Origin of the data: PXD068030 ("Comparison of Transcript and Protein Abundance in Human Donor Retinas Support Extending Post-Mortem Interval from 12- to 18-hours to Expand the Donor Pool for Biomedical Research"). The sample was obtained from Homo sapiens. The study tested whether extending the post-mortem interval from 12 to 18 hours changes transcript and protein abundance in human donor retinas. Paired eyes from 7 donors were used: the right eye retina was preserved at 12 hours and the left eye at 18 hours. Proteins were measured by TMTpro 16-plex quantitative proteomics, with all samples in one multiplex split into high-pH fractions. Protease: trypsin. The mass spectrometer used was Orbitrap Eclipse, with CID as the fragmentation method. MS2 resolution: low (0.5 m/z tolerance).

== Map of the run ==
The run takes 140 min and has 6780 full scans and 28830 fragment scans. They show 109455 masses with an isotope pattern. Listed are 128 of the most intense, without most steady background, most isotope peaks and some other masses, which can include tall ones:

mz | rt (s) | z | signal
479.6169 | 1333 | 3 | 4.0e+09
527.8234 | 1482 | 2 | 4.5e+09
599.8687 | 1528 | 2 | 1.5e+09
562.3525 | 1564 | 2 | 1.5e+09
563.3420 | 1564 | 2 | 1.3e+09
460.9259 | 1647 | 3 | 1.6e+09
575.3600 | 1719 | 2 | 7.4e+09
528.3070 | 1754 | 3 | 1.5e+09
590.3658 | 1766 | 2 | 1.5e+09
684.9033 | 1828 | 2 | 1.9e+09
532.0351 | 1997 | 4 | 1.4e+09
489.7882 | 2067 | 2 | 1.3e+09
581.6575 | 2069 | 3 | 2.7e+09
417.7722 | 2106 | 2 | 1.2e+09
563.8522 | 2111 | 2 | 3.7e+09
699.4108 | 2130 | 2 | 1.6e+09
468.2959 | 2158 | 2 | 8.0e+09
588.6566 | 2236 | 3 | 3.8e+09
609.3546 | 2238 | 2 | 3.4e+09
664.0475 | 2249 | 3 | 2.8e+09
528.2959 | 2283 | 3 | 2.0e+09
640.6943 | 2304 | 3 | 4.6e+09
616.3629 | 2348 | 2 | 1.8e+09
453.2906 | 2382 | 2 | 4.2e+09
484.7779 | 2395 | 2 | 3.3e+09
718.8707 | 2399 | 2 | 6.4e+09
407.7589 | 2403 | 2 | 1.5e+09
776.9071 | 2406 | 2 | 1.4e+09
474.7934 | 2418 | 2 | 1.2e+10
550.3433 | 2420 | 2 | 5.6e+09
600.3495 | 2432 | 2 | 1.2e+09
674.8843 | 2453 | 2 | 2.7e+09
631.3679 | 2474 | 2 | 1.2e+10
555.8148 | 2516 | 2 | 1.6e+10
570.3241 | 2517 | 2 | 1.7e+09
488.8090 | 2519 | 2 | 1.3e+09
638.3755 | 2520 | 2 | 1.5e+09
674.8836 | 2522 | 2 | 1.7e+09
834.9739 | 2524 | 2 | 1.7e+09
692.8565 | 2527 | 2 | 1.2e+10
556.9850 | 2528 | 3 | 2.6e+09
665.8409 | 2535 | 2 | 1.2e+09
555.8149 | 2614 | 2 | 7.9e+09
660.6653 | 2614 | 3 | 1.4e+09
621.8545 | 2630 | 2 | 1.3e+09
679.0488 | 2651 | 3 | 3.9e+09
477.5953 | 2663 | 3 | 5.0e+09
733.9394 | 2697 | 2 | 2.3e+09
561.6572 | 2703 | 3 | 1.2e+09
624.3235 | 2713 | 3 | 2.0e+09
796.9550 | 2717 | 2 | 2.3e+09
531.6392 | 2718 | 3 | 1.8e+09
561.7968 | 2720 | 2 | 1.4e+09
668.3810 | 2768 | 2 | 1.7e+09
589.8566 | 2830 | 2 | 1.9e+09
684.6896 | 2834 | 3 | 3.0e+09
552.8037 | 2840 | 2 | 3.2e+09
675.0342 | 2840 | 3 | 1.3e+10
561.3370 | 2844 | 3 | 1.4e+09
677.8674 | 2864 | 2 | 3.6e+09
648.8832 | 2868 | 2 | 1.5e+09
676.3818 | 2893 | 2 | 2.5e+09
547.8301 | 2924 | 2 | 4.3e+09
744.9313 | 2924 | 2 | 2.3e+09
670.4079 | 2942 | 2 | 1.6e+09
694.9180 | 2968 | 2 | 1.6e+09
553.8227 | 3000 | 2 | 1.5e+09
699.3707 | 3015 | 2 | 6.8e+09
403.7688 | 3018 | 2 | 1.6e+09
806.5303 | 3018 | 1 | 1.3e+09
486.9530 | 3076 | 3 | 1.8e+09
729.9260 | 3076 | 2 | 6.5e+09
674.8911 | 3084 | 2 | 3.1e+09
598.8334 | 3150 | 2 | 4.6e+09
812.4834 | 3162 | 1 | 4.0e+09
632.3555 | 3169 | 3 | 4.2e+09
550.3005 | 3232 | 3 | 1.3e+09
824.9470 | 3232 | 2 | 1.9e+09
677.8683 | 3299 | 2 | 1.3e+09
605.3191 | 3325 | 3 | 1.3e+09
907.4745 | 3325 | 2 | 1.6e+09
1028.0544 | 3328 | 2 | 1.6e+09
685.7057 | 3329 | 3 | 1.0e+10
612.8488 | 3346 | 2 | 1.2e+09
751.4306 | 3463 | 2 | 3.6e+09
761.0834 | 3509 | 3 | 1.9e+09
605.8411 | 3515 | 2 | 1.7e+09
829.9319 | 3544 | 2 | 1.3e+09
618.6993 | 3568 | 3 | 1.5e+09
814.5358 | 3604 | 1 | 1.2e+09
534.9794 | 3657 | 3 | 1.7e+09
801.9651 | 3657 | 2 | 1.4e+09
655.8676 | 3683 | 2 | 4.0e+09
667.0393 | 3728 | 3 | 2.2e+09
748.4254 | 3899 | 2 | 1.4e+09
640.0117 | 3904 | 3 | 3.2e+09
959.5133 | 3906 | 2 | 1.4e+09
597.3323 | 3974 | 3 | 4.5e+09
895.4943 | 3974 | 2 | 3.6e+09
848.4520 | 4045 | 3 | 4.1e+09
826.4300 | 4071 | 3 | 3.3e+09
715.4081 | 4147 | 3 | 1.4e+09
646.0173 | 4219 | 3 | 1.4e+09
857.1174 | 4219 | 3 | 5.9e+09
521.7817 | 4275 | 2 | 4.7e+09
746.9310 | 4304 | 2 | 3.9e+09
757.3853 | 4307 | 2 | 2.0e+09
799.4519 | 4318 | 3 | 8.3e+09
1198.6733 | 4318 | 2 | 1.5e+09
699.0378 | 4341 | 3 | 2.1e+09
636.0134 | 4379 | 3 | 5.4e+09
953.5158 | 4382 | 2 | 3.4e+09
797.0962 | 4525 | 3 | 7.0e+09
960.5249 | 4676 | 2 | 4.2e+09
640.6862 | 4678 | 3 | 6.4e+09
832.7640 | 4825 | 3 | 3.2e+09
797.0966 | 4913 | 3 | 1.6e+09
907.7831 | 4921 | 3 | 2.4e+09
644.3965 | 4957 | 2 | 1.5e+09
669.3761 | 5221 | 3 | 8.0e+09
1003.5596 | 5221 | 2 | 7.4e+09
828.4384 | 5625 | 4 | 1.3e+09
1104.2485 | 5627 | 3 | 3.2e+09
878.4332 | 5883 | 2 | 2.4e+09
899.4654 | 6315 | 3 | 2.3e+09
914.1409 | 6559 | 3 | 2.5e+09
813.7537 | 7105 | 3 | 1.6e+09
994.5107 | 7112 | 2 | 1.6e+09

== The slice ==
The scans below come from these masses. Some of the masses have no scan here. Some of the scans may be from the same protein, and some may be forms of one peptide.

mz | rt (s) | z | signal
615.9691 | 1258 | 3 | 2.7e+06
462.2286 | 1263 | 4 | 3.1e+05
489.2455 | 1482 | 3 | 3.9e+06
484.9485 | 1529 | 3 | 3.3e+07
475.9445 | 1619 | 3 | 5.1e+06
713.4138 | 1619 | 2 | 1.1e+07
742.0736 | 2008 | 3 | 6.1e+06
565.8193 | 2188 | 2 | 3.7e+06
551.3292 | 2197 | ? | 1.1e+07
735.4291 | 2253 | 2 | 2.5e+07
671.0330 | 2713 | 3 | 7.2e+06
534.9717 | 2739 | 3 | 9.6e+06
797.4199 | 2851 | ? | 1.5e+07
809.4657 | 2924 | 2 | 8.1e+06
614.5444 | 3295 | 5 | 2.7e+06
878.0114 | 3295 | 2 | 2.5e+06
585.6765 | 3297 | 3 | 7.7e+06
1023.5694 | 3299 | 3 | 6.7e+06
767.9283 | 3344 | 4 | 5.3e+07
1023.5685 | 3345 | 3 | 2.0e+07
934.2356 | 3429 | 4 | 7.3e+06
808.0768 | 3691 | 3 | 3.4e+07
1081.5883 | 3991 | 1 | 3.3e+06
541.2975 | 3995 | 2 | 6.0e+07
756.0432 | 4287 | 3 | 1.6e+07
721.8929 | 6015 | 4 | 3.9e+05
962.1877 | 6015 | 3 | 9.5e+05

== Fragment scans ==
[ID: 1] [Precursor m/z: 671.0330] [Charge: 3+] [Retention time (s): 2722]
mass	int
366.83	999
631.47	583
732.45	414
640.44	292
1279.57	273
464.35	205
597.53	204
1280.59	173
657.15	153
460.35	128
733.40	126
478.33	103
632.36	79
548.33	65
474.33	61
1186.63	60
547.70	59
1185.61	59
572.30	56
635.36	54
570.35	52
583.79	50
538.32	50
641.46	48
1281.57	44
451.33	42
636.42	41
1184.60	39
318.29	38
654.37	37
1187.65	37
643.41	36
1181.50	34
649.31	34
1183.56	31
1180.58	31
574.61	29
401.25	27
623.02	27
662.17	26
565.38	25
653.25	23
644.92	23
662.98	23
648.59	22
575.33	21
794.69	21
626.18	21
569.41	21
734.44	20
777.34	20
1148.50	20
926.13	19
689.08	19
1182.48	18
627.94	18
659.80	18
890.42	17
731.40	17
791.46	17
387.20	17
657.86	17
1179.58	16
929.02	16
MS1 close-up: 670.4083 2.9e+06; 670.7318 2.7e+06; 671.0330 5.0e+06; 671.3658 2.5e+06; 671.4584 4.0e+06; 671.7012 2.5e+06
Candidate peptides:
- (+304.21)-LESQDSDSIPPSK(+304.21): 0.99
Protein: Phosducin (PDC, P20941)
What each peak is:
- 366.83: y4^2
- 451.33: y1
- 538.32: y2
- 583.79: b8^2
- 631.47: b9-H2O^2
- 635.36: y3
- 640.44: b9^2
- 732.45: y4
- 733.40: y4 M+1
- 1148.50: b8-H2O
- 1279.57: b9
- 1280.59: b9 M+1

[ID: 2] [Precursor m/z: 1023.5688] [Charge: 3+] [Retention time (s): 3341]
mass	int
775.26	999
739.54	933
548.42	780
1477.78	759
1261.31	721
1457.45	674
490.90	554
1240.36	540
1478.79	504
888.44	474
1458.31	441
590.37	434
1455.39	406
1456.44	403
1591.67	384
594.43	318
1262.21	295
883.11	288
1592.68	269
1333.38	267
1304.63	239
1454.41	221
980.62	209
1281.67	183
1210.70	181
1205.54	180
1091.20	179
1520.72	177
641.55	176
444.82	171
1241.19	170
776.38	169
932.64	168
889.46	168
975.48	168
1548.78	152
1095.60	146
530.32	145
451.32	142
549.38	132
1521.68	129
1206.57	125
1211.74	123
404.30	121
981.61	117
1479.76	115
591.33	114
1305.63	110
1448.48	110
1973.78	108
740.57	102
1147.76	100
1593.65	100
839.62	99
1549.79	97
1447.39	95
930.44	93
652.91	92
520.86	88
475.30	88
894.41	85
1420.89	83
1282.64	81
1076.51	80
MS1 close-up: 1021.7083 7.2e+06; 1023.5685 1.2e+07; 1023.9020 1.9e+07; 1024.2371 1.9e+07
Candidate peptides:
- (+304.21)-VADGQISTEVSEAPVAN(+0.98)DK(+304.21)PK(+304.21): 0.98
Protein: Sodium- and chloride-dependent GABA transporter 1 (SLC6A1, P30531)
What each peak is:
- 404.30: b1
- 444.82: b6^2
- 451.32: y1
- 475.30: b2
- 490.90: y3^2
- 530.32: y2-H2O
- 548.42: y2 or y4^2
- 590.37: b3
- 591.33: b3 M+1
- 641.55: y6^2
- 652.91: b10^2
- 739.54: y8^2
- 775.26: b5 or y9^2
- 839.62: y10^2
- 883.11: y11^2
- 888.44: b6
- 889.46: b6 M+1
- 894.41: b15^2
- 930.44: b16^2
- 932.64: y12^2
- 975.48: b7
- 980.62: y3
- 981.61: y3 M+1
- 1076.51: b8
- 1091.20: y15^2
- 1095.60: y4
- 1147.76: y16^2
- 1205.54: b9
- 1206.57: b9 M+1
- 1210.70: y5
- 1240.36: y18^2
- 1261.31: b19^2
- 1281.67: y6
- 1282.64: y6 M+1
- 1304.63: b10
- 1305.63: b10 M+1
- 1333.38: y20^2
- 1477.78: y8
- 1478.79: y8 M+1
- 1520.72: b12
- 1521.68: b12 M+1
- 1548.78: y9
- 1549.79: y9 M+1
- 1591.67: b13
- 1592.68: b13 M+1

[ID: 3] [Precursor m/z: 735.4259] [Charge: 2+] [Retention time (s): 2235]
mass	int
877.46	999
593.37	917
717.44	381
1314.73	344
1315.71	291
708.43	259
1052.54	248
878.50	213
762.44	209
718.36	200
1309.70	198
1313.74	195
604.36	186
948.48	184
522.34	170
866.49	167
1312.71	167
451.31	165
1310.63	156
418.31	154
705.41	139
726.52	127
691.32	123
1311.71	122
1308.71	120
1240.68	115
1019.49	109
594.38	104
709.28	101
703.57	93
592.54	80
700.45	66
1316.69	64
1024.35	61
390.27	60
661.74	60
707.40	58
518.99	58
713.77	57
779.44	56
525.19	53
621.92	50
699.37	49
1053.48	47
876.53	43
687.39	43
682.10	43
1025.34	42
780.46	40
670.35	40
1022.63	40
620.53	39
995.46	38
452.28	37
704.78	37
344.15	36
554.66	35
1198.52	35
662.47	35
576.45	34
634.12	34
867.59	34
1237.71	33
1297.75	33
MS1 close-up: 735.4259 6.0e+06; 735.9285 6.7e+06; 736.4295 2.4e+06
Candidate peptides:
- (+304.21)-LGESAN(+0.98)AAK(+304.21): 0.99
Protein: Sideroflexin-1 (SFXN1, Q9H9B4)
What each peak is:
- 418.31: b1
- 451.31: y1
- 452.28: y1 M+1
- 522.34: y2
- 593.37: y3
- 594.38: y3 M+1
- 604.36: b3
- 691.32: b4
- 708.43: y4
- 709.28: y4 M+1
- 726.52: parent-H2O^2
- 762.44: b5
- 779.44: y5
- 866.49: y6
- 867.59: y6 M+1
- 877.46: b6
- 878.50: b6 M+1
- 948.48: b7
- 995.46: y7
- 1019.49: b8
- 1052.54: y8
- 1053.48: y8 M+1

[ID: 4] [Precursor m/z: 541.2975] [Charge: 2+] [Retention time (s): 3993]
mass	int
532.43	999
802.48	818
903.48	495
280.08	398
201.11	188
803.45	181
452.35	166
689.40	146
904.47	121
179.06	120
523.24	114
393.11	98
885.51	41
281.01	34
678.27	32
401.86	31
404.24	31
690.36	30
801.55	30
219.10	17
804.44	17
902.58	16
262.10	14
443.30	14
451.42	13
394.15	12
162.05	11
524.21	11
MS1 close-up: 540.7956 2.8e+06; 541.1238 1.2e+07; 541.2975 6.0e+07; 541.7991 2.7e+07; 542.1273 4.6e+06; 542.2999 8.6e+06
Candidate peptides:
- (+304.21)-VDGLLTC(+57.02): 0.98
Protein: N(G),N(G)-dimethylarginine dimethylaminohydrolase 1 (DDAH1, O94760)
What each peak is:
- 179.06: y1
- 262.10: y2-H2O
- 280.08: y2
- 393.11: y3
- 394.15: y3 M+1
- 404.24: b1
- 532.43: parent-H2O^2
- 678.27: y6
- 689.40: b4
- 690.36: b4 M+1
- 802.48: b5
- 803.45: b5 M+1
- 885.51: b6-H2O
- 903.48: b6
- 904.47: b6 M+1

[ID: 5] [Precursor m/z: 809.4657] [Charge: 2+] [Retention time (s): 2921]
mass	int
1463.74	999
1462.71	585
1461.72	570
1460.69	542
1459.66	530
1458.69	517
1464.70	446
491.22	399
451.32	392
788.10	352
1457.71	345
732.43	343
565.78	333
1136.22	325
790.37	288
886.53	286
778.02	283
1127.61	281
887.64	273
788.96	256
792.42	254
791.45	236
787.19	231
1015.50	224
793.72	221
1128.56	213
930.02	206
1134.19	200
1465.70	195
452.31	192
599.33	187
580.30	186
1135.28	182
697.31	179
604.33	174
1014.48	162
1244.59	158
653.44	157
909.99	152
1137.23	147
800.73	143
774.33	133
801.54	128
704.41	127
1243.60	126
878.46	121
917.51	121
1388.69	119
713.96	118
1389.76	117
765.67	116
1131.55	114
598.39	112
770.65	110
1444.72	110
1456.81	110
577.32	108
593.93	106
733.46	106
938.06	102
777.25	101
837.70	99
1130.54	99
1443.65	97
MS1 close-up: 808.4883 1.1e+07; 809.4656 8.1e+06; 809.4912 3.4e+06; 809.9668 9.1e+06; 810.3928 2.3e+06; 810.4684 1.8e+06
Candidate peptides:
- (+304.21)-GELQGQNVLTVR: 0.90
Protein: Spermatogenesis-associated protein 20 (SPATA20, Q8TB22)
What each peak is:
- 491.22: b2
- 604.33: b3
- 704.41: a4
- 732.43: b4
- 733.46: b4 M+1
- 886.53: y8
- 917.51: b6
- 1014.48: y9 or b7-NH3
- 1127.61: y10
- 1128.56: y10 M+1
- 1130.54: b8
- 1243.60: b9
- 1443.65: b11
- 1444.72: b11 M+1

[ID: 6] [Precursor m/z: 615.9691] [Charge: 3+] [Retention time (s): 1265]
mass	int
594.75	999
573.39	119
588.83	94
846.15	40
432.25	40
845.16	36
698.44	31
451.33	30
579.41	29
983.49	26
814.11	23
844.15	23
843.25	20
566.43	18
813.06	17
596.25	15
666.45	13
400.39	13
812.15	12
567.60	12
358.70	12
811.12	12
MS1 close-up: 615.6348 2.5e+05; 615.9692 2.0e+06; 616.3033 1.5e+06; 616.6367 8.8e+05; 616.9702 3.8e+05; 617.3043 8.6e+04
Candidate peptides:
- (+304.21)-QC(+57.02)M(+15.99)QDM(+15.99)HQK(+304.21): 0.90
Protein: Phosducin (PDC, P20941)
What each peak is:
- 432.25: y4^2
- 451.33: y1
- 579.41: y2
- 983.49: b5

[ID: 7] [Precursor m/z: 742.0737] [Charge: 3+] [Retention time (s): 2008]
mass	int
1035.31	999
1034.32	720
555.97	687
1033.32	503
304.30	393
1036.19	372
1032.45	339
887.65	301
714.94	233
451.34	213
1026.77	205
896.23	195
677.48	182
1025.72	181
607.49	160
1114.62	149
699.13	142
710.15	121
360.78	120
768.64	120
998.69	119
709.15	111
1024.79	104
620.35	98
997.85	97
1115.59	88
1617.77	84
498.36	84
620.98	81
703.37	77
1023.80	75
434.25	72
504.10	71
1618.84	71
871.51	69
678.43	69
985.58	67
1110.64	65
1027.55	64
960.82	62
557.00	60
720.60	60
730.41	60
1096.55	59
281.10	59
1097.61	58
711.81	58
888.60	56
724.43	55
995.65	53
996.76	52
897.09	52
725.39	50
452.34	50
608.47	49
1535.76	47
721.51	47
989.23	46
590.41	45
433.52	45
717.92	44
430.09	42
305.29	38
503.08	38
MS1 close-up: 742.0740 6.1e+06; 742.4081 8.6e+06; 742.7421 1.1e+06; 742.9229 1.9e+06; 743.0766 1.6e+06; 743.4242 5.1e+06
Candidate peptides:
- (+304.21)-EK(+304.21)EDENC(+47.98)LRK(+304.21): 0.90
Protein: Phosducin (PDC, P20941)
What each peak is:
- 304.30: y2^2
- 360.78: y3^2
- 451.34: y1
- 452.34: y1 M+1
- 498.36: b3^2
- 555.97: b4^2
- 590.41: y2-NH3
- 607.49: y2
- 608.47: y2 M+1
- 620.35: b5^2
- 677.48: b6^2
- 720.60: y3
- 871.51: y4
- 887.65: b9^2
- 896.23: y9^2
- 985.58: y5
- 995.65: b3
- 1096.55: y6-H2O
- 1110.64: b4
- 1114.62: y6
- 1115.59: y6 M+1
- 1617.77: b8
- 1618.84: b8 M+1

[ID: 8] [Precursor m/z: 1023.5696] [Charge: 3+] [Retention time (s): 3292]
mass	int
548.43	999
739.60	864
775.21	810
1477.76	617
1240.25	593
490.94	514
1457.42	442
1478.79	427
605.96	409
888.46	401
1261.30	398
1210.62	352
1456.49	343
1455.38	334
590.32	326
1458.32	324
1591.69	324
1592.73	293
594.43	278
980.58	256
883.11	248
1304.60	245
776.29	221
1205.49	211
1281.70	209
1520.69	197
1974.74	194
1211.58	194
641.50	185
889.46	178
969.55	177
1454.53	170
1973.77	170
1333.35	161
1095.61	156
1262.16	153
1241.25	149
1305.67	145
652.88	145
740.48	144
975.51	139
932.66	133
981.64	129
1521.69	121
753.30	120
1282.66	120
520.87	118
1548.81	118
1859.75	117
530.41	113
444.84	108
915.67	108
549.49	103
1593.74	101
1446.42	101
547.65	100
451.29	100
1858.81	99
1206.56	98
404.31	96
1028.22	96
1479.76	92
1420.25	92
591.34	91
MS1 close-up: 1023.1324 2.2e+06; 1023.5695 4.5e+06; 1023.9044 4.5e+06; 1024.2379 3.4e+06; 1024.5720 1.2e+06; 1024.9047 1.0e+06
Same precursor as scan 2. The peaks in common include scan 2's y6^2, y8, y8^2, y9, y11^2, y12^2, y18^2 and y20^2.
Candidate peptides:
- (+304.21)-VADGQISTEVSEAPVAN(+0.98)DK(+304.21)PK(+304.21): 0.98
Protein: Sodium- and chloride-dependent GABA transporter 1 (SLC6A1, P30531)
What each peak is:
- 404.31: b1
- 444.84: b6^2
- 451.29: y1
- 490.94: y3^2
- 548.43: y4^2 or y2
- 590.32: b3
- 591.34: b3 M+1
- 605.96: y5^2
- 641.50: y6^2
- 652.88: b10^2
- 739.60: y8^2
- 775.21: b5 or y9^2
- 883.11: y11^2
- 888.46: b6
- 889.46: b6 M+1
- 932.66: y12^2
- 975.51: b7
- 980.58: y3
- 981.64: y3 M+1
- 1095.61: y4
- 1205.49: b9
- 1206.56: b9 M+1
- 1210.62: y5
- 1240.25: y18^2
- 1261.30: b19^2
- 1281.70: y6
- 1282.66: y6 M+1
- 1304.60: b10
- 1305.67: b10 M+1
- 1333.35: y20^2
- 1477.76: y8
- 1478.79: y8 M+1
- 1520.69: b12
- 1521.69: b12 M+1
- 1548.81: y9
- 1591.69: b13
- 1592.73: b13 M+1
- 1858.81: b16
- 1859.75: b16 M+1
- 1973.77: b17
- 1974.74: b17 M+1

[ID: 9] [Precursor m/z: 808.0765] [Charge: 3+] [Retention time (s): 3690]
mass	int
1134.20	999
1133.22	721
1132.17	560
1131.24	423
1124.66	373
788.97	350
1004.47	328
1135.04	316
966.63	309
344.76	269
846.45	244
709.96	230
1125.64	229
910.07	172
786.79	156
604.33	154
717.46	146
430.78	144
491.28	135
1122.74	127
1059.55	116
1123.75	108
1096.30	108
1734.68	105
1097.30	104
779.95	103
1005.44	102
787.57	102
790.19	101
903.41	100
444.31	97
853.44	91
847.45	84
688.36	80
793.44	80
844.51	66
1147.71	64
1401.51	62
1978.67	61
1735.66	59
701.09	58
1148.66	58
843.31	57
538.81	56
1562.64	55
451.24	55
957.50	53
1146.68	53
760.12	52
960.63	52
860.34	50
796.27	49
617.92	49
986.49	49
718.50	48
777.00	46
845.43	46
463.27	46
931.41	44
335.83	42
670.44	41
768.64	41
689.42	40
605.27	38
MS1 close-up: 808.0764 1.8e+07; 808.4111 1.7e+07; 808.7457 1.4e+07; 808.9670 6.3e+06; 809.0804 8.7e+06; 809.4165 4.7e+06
Candidate peptides:
- (+304.21)-WLLEGTPSSASEGDEDLRR: 0.99
Protein: Paralemmin-1 (PALM, O75781)
What each peak is:
- 344.76: y5^2
- 430.78: y7^2
- 444.31: y3
- 463.27: a1
- 491.28: b1
- 538.81: y9^2
- 604.33: b2
- 605.27: b2 M+1
- 617.92: y11^2
- 670.44: y5-H2O
- 688.36: y5
- 709.96: y13^2
- 717.46: b3
- 718.50: b3 M+1
- 779.95: y15-H2O^2
- 788.97: y15^2
- 843.31: y7-NH3
- 844.51: y16-H2O^2
- 846.45: b4
- 847.45: b4 M+1
- 853.44: y16^2
- 860.34: y7
- 903.41: b5
- 910.07: y17^2
- 957.50: y18-H2O^2
- 966.63: y18^2
- 986.49: b6-H2O
- 1004.47: b6
- 1005.44: b6 M+1
- 1124.66: b18^2
- 1401.51: y13-NH3
- 1562.64: b12
- 1734.68: b14
- 1735.66: b14 M+1

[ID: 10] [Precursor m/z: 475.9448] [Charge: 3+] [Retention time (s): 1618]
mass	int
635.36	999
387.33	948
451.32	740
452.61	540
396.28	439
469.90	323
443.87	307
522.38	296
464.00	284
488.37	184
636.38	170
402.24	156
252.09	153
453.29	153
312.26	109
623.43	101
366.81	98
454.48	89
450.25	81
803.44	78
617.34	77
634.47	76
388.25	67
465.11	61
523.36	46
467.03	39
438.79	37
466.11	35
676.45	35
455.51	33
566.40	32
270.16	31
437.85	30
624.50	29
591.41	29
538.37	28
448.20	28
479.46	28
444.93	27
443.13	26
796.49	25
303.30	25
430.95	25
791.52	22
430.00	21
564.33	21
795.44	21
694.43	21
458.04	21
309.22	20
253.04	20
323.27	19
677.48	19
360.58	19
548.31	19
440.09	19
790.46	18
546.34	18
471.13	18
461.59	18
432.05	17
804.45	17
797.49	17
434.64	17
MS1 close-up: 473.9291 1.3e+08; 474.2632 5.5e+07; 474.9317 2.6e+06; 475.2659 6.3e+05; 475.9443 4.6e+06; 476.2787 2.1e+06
Candidate peptides:
- (+304.21)-GDSAPATAK(+304.21): 0.99
Protein: Paralemmin-1 (PALM, O75781)
What each peak is:
- 312.26: y3^2
- 366.81: b5^2
- 387.33: y5-H2O^2
- 396.28: y5^2
- 402.24: b6^2
- 443.87: b7-H2O^2
- 451.32: y1
- 452.61: b7^2
- 469.90: parent-H2O^3
- 488.37: b8^2
- 522.38: y2
- 523.36: y2 M+1
- 564.33: b3
- 617.34: b4-H2O
- 623.43: y3
- 624.50: y3 M+1
- 635.36: b4
- 636.38: b4 M+1
- 676.45: y4-H2O
- 677.48: y4-H2O M+1
- 694.43: y4
- 791.52: y5
- 803.44: b6
- 804.45: b6 M+1

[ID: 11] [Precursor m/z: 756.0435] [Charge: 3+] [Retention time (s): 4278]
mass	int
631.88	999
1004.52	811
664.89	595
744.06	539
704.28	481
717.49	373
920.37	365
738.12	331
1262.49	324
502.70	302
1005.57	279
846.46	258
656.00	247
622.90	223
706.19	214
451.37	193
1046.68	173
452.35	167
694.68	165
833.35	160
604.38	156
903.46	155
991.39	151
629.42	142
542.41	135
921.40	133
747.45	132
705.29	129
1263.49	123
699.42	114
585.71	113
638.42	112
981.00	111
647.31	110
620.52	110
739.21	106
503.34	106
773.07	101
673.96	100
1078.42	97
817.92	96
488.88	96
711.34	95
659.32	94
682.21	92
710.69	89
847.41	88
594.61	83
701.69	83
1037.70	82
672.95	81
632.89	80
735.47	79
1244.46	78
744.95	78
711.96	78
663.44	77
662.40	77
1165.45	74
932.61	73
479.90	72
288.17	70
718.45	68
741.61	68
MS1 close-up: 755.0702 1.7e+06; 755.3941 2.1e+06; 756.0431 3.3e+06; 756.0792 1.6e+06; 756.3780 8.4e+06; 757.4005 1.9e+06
Against scan 9, this peptide measures about 156.10 Da lighter. The peaks in common include scan 9's b2, b4, b5 and b6. Shifted by that mass, divided by the ion's charge: that scan's b18^2 to 1046.68 (b17^2 here), y3 to 288.17 (y2 here), y7 to 704.28 (y6 here), y13^2 to 631.88 (y12^2 here), y15^2 to 710.69 (y14^2 here).
Candidate peptides:
- (+304.21)-WLLEGTPSSASEGDEDLR: 0.99
Protein: Paralemmin-1 (PALM, O75781)
What each peak is:
- 288.17: y2
- 604.38: b2
- 622.90: y12-H2O^2
- 629.42: b9-H2O^2
- 631.88: y12^2
- 638.42: b9^2
- 647.31: y5
- 664.89: b10-H2O^2
- 673.96: b10^2
- 682.21: y13^2
- 699.42: b3-H2O
- 704.28: y6
- 705.29: y6 M+1
- 710.69: y14^2
- 717.49: b11^2 or b3
- 773.07: b12-H2O^2
- 833.35: y7
- 846.46: b4
- 847.41: b4 M+1
- 903.46: b5
- 920.37: y8
- 921.40: y8 M+1
- 932.61: b15^2
- 981.00: b16-H2O^2
- 991.39: y9
- 1004.52: b6
- 1005.57: b6 M+1
- 1037.70: b17-H2O^2
- 1046.68: b17^2
- 1078.42: y10
- 1165.45: y11
- 1244.46: y12-H2O
- 1262.49: y12
- 1263.49: y12 M+1

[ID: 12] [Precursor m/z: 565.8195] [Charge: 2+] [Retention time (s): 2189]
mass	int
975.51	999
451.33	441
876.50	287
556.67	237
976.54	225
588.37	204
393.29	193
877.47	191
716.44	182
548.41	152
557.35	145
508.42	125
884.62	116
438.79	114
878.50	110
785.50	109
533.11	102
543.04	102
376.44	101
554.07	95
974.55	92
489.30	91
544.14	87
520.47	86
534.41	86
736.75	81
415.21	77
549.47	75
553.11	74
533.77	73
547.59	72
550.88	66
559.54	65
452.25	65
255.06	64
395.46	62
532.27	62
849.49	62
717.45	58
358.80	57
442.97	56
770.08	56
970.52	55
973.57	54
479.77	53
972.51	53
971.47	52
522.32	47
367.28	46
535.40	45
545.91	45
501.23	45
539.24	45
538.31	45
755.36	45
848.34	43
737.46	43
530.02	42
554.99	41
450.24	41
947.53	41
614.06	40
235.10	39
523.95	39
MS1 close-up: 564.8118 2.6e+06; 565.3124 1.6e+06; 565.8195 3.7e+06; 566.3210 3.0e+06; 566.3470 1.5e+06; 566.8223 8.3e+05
Candidate peptides:
- (+304.21)-ALVQC(+57.02)VH: 0.99
Protein: Spermatogenesis-associated protein 20 (SPATA20, Q8TB22)
What each peak is:
- 255.06: y2
- 415.21: y3
- 489.30: b2
- 556.67: parent-H2O^2
- 588.37: b3
- 716.44: b4
- 717.45: b4 M+1
- 755.36: y6
- 876.50: b5
- 877.47: b5 M+1
- 947.53: a6
- 975.51: b6
- 976.54: b6 M+1

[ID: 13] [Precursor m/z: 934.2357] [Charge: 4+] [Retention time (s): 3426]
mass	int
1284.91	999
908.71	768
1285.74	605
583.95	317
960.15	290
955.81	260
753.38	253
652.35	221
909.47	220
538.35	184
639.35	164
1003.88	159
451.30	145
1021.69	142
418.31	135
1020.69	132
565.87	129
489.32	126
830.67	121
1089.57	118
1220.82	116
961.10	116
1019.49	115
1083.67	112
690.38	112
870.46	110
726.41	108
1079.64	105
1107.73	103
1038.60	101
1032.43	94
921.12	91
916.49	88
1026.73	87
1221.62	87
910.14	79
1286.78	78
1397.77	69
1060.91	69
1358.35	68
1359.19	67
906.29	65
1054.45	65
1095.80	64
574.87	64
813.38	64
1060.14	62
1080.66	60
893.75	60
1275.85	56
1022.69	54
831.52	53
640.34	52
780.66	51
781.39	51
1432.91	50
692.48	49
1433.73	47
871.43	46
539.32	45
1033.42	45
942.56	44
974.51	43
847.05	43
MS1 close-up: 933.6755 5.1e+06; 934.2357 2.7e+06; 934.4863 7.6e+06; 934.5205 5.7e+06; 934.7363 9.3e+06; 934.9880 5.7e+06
Candidate peptides:
- (+304.21)-IQVM(+15.99)VQPSEDIVRPEN(+0.98)GPEQPQAGSSTSK(+304.21): 0.80
- (+304.21)-IQVMVQP(+15.99)SEDIVRPEN(+0.98)GPEQPQAGSSTSK(+304.21): 0.05
Too few site-determining ions to place the modification firmly.
Protein: Sodium- and chloride-dependent GABA transporter 1 (SLC6A1, P30531)
What each peak is (best match):
- 418.31: b1
- 451.30: y1
- 538.35: y2
- 539.32: y2 M+1
- 583.95: y9^2
- 639.35: y3
- 640.34: y3 M+1
- 726.41: y4
- 813.38: y5
- 830.67: b12^2
- 847.05: y14^2
- 870.46: y6
- 871.43: y6 M+1
- 908.71: b13^2
- 960.15: y16^2
- 1019.49: b6
- 1021.69: b15^2
- 1107.73: b17^2
- 1220.82: b19^2
- 1284.91: b20^2
- 1358.35: y23^2
- 1432.91: b23^2

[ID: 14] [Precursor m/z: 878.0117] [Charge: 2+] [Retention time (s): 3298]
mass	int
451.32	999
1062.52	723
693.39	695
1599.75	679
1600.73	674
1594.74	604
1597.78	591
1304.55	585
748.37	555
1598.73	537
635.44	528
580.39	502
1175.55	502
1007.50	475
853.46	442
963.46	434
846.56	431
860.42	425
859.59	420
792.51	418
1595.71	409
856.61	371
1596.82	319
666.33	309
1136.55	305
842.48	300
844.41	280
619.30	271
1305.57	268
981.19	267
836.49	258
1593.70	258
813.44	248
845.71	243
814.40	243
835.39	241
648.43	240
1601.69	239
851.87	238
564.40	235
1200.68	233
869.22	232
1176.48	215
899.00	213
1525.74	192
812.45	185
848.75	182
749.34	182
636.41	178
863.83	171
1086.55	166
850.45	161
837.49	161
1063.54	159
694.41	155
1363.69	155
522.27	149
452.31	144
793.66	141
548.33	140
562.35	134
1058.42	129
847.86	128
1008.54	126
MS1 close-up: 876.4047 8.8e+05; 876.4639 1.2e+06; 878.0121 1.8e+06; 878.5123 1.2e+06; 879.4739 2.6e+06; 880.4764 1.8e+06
Candidate peptides:
- (+304.21)-SNLESQVLEK(+304.21): 0.99
Protein: Tubulin-specific chaperone C (TBCC, Q15814)
What each peak is:
- 451.32: y1
- 452.31: y1 M+1
- 562.35: y2-H2O
- 580.39: y2
- 619.30: b3
- 693.39: y3
- 694.41: y3 M+1
- 748.37: b4
- 749.34: b4 M+1
- 792.51: y4
- 793.66: y4 M+1
- 835.39: b5
- 869.22: parent-H2O^2
- 963.46: b6
- 1007.50: y6
- 1008.54: y6 M+1
- 1062.52: b7
- 1063.54: b7 M+1
- 1136.55: y7
- 1175.55: b8
- 1176.48: b8 M+1
- 1304.55: b9
- 1305.57: b9 M+1
- 1363.69: y9

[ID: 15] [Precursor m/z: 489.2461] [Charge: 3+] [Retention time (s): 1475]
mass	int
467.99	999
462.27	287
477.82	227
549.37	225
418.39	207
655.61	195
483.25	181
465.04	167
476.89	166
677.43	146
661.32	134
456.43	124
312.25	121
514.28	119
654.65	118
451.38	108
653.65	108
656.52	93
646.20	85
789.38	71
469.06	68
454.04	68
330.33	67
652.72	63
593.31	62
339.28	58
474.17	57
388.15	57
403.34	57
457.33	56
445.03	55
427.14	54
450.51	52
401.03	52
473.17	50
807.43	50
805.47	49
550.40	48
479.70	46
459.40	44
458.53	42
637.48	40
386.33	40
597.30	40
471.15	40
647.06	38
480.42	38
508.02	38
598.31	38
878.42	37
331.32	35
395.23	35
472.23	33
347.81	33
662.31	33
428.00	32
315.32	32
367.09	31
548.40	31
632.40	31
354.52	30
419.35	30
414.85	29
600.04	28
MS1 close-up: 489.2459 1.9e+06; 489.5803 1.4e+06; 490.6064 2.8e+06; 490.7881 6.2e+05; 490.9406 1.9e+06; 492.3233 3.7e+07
Candidate peptides:
- (+304.21)-IMQQM(+15.99)SDHR: 0.99
Protein: N(G),N(G)-dimethylarginine dimethylaminohydrolase 1 (DDAH1, O94760)
What each peak is:
- 312.25: y2
- 418.39: b1
- 419.35: b1 M+1
- 467.99: b5-H2O^2
- 476.89: b5^2
- 483.25: parent-H2O^3
- 514.28: y4
- 549.37: b2
- 550.40: b2 M+1
- 646.20: b8^2
- 661.32: y5
- 662.31: y5 M+1
- 677.43: b3
- 789.38: y6
- 805.47: b4

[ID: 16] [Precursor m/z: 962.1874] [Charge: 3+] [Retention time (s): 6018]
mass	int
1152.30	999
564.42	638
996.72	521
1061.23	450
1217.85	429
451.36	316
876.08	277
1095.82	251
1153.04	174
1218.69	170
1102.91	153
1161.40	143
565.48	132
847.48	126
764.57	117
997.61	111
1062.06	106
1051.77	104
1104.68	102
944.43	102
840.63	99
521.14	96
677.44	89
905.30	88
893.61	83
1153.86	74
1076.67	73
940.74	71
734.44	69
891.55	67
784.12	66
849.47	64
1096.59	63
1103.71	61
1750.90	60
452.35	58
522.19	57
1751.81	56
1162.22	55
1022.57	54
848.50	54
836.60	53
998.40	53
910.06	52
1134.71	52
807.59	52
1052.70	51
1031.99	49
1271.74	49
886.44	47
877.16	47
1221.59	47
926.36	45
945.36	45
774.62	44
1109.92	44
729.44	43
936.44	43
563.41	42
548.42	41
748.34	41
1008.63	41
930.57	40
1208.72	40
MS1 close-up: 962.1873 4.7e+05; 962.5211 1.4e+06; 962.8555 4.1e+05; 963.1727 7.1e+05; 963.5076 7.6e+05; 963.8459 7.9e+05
Candidate peptides:
- (+304.21)-NEAEVINM(+15.99)SEELAQLESILK(+304.21): 0.99
Protein: Protein furry homolog-like (FRYL, O94915)
What each peak is:
- 451.36: y1
- 452.35: y1 M+1
- 548.42: b2
- 564.42: y2
- 565.48: y2 M+1
- 677.44: y3
- 748.34: b4
- 764.57: y4
- 784.12: b11^2
- 840.63: b12^2
- 847.48: b5
- 848.50: b5 M+1
- 876.08: b13^2
- 893.61: y5
- 996.72: b15^2
- 1061.23: b16^2
- 1095.82: b17-H2O^2
- 1104.68: b17^2
- 1134.71: y7
- 1152.30: b18-H2O^2
- 1161.40: b18^2
- 1208.72: b19-H2O^2
- 1217.85: b19^2
- 1221.59: b8
- 1750.90: b13
- 1751.81: b13 M+1

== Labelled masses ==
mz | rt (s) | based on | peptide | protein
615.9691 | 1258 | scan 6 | (+304.21)-QC(+57.02)M(+15.99)QDM(+15.99)HQK(+304.21) | PDC
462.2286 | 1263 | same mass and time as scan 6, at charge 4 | (+304.21)-QC(+57.02)M(+15.99)QDM(+15.99)HQK(+304.21) | PDC
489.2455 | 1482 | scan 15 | (+304.21)-IMQQM(+15.99)SDHR | DDAH1
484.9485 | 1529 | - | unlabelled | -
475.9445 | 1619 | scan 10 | (+304.21)-GDSAPATAK(+304.21) | PALM
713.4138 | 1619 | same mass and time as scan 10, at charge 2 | (+304.21)-GDSAPATAK(+304.21) | PALM
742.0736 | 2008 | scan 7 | (+304.21)-EK(+304.21)EDENC(+47.98)LRK(+304.21) | PDC
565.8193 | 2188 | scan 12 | (+304.21)-ALVQC(+57.02)VH | SPATA20
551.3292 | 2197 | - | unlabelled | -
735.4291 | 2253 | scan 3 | (+304.21)-LGESAN(+0.98)AAK(+304.21) | SFXN1
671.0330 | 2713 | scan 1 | (+304.21)-LESQDSDSIPPSK(+304.21) | PDC
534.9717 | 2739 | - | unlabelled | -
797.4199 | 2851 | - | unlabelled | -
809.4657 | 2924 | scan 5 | (+304.21)-GELQGQNVLTVR | SPATA20
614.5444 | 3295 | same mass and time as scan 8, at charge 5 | (+304.21)-VADGQISTEVSEAPVAN(+0.98)DK(+304.21)PK(+304.21) | SLC6A1
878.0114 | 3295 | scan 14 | (+304.21)-SNLESQVLEK(+304.21) | TBCC
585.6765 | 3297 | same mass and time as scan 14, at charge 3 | (+304.21)-SNLESQVLEK(+304.21) | TBCC
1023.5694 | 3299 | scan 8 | (+304.21)-VADGQISTEVSEAPVAN(+0.98)DK(+304.21)PK(+304.21) | SLC6A1
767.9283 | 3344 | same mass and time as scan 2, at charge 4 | (+304.21)-VADGQISTEVSEAPVAN(+0.98)DK(+304.21)PK(+304.21) | SLC6A1
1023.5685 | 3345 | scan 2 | (+304.21)-VADGQISTEVSEAPVAN(+0.98)DK(+304.21)PK(+304.21) | SLC6A1
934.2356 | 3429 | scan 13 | (+304.21)-IQVM(+15.99)VQPSEDIVRPEN(+0.98)GPEQPQAGSSTSK(+304.21) (site uncertain) | SLC6A1
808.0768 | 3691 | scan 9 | (+304.21)-WLLEGTPSSASEGDEDLRR | PALM
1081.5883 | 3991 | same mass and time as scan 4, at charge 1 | (+304.21)-VDGLLTC(+57.02) | DDAH1
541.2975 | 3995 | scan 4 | (+304.21)-VDGLLTC(+57.02) | DDAH1
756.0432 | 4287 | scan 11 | (+304.21)-WLLEGTPSSASEGDEDLR | PALM
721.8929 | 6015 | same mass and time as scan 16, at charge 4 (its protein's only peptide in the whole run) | (+304.21)-NEAEVINM(+15.99)SEELAQLESILK(+304.21) | FRYL (rests on one peptide)
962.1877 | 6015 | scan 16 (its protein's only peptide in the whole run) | (+304.21)-NEAEVINM(+15.99)SEELAQLESILK(+304.21) | FRYL (rests on one peptide)

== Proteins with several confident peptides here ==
- Scans 1, 6 and 7: 3 peptides of Phosducin (PDC, P20941). These scans cover residues 34-46, 83-92 and 96-104 of its 246 residues.
- Scans 2, 8 and 13: 2 peptides of Sodium- and chloride-dependent GABA transporter 1 (SLC6A1, P30531). These scans cover residues 8-28 and 567-595 of its 599 residues.
- Scans 4 and 15: 2 peptides of N(G),N(G)-dimethylarginine dimethylaminohydrolase 1 (DDAH1, O94760). These scans cover residues 200-208 and 268-274 of its 285 residues.
- Scans 5 and 12: 2 peptides of Spermatogenesis-associated protein 20 (SPATA20, Q8TB22). These scans cover residues 449-460 and 717-723 of its 786 residues.
- Scans 9, 10 and 11: 3 peptides of Paralemmin-1 (PALM, O75781). These scans cover residues 54-72 and 101-109 of its 387 residues.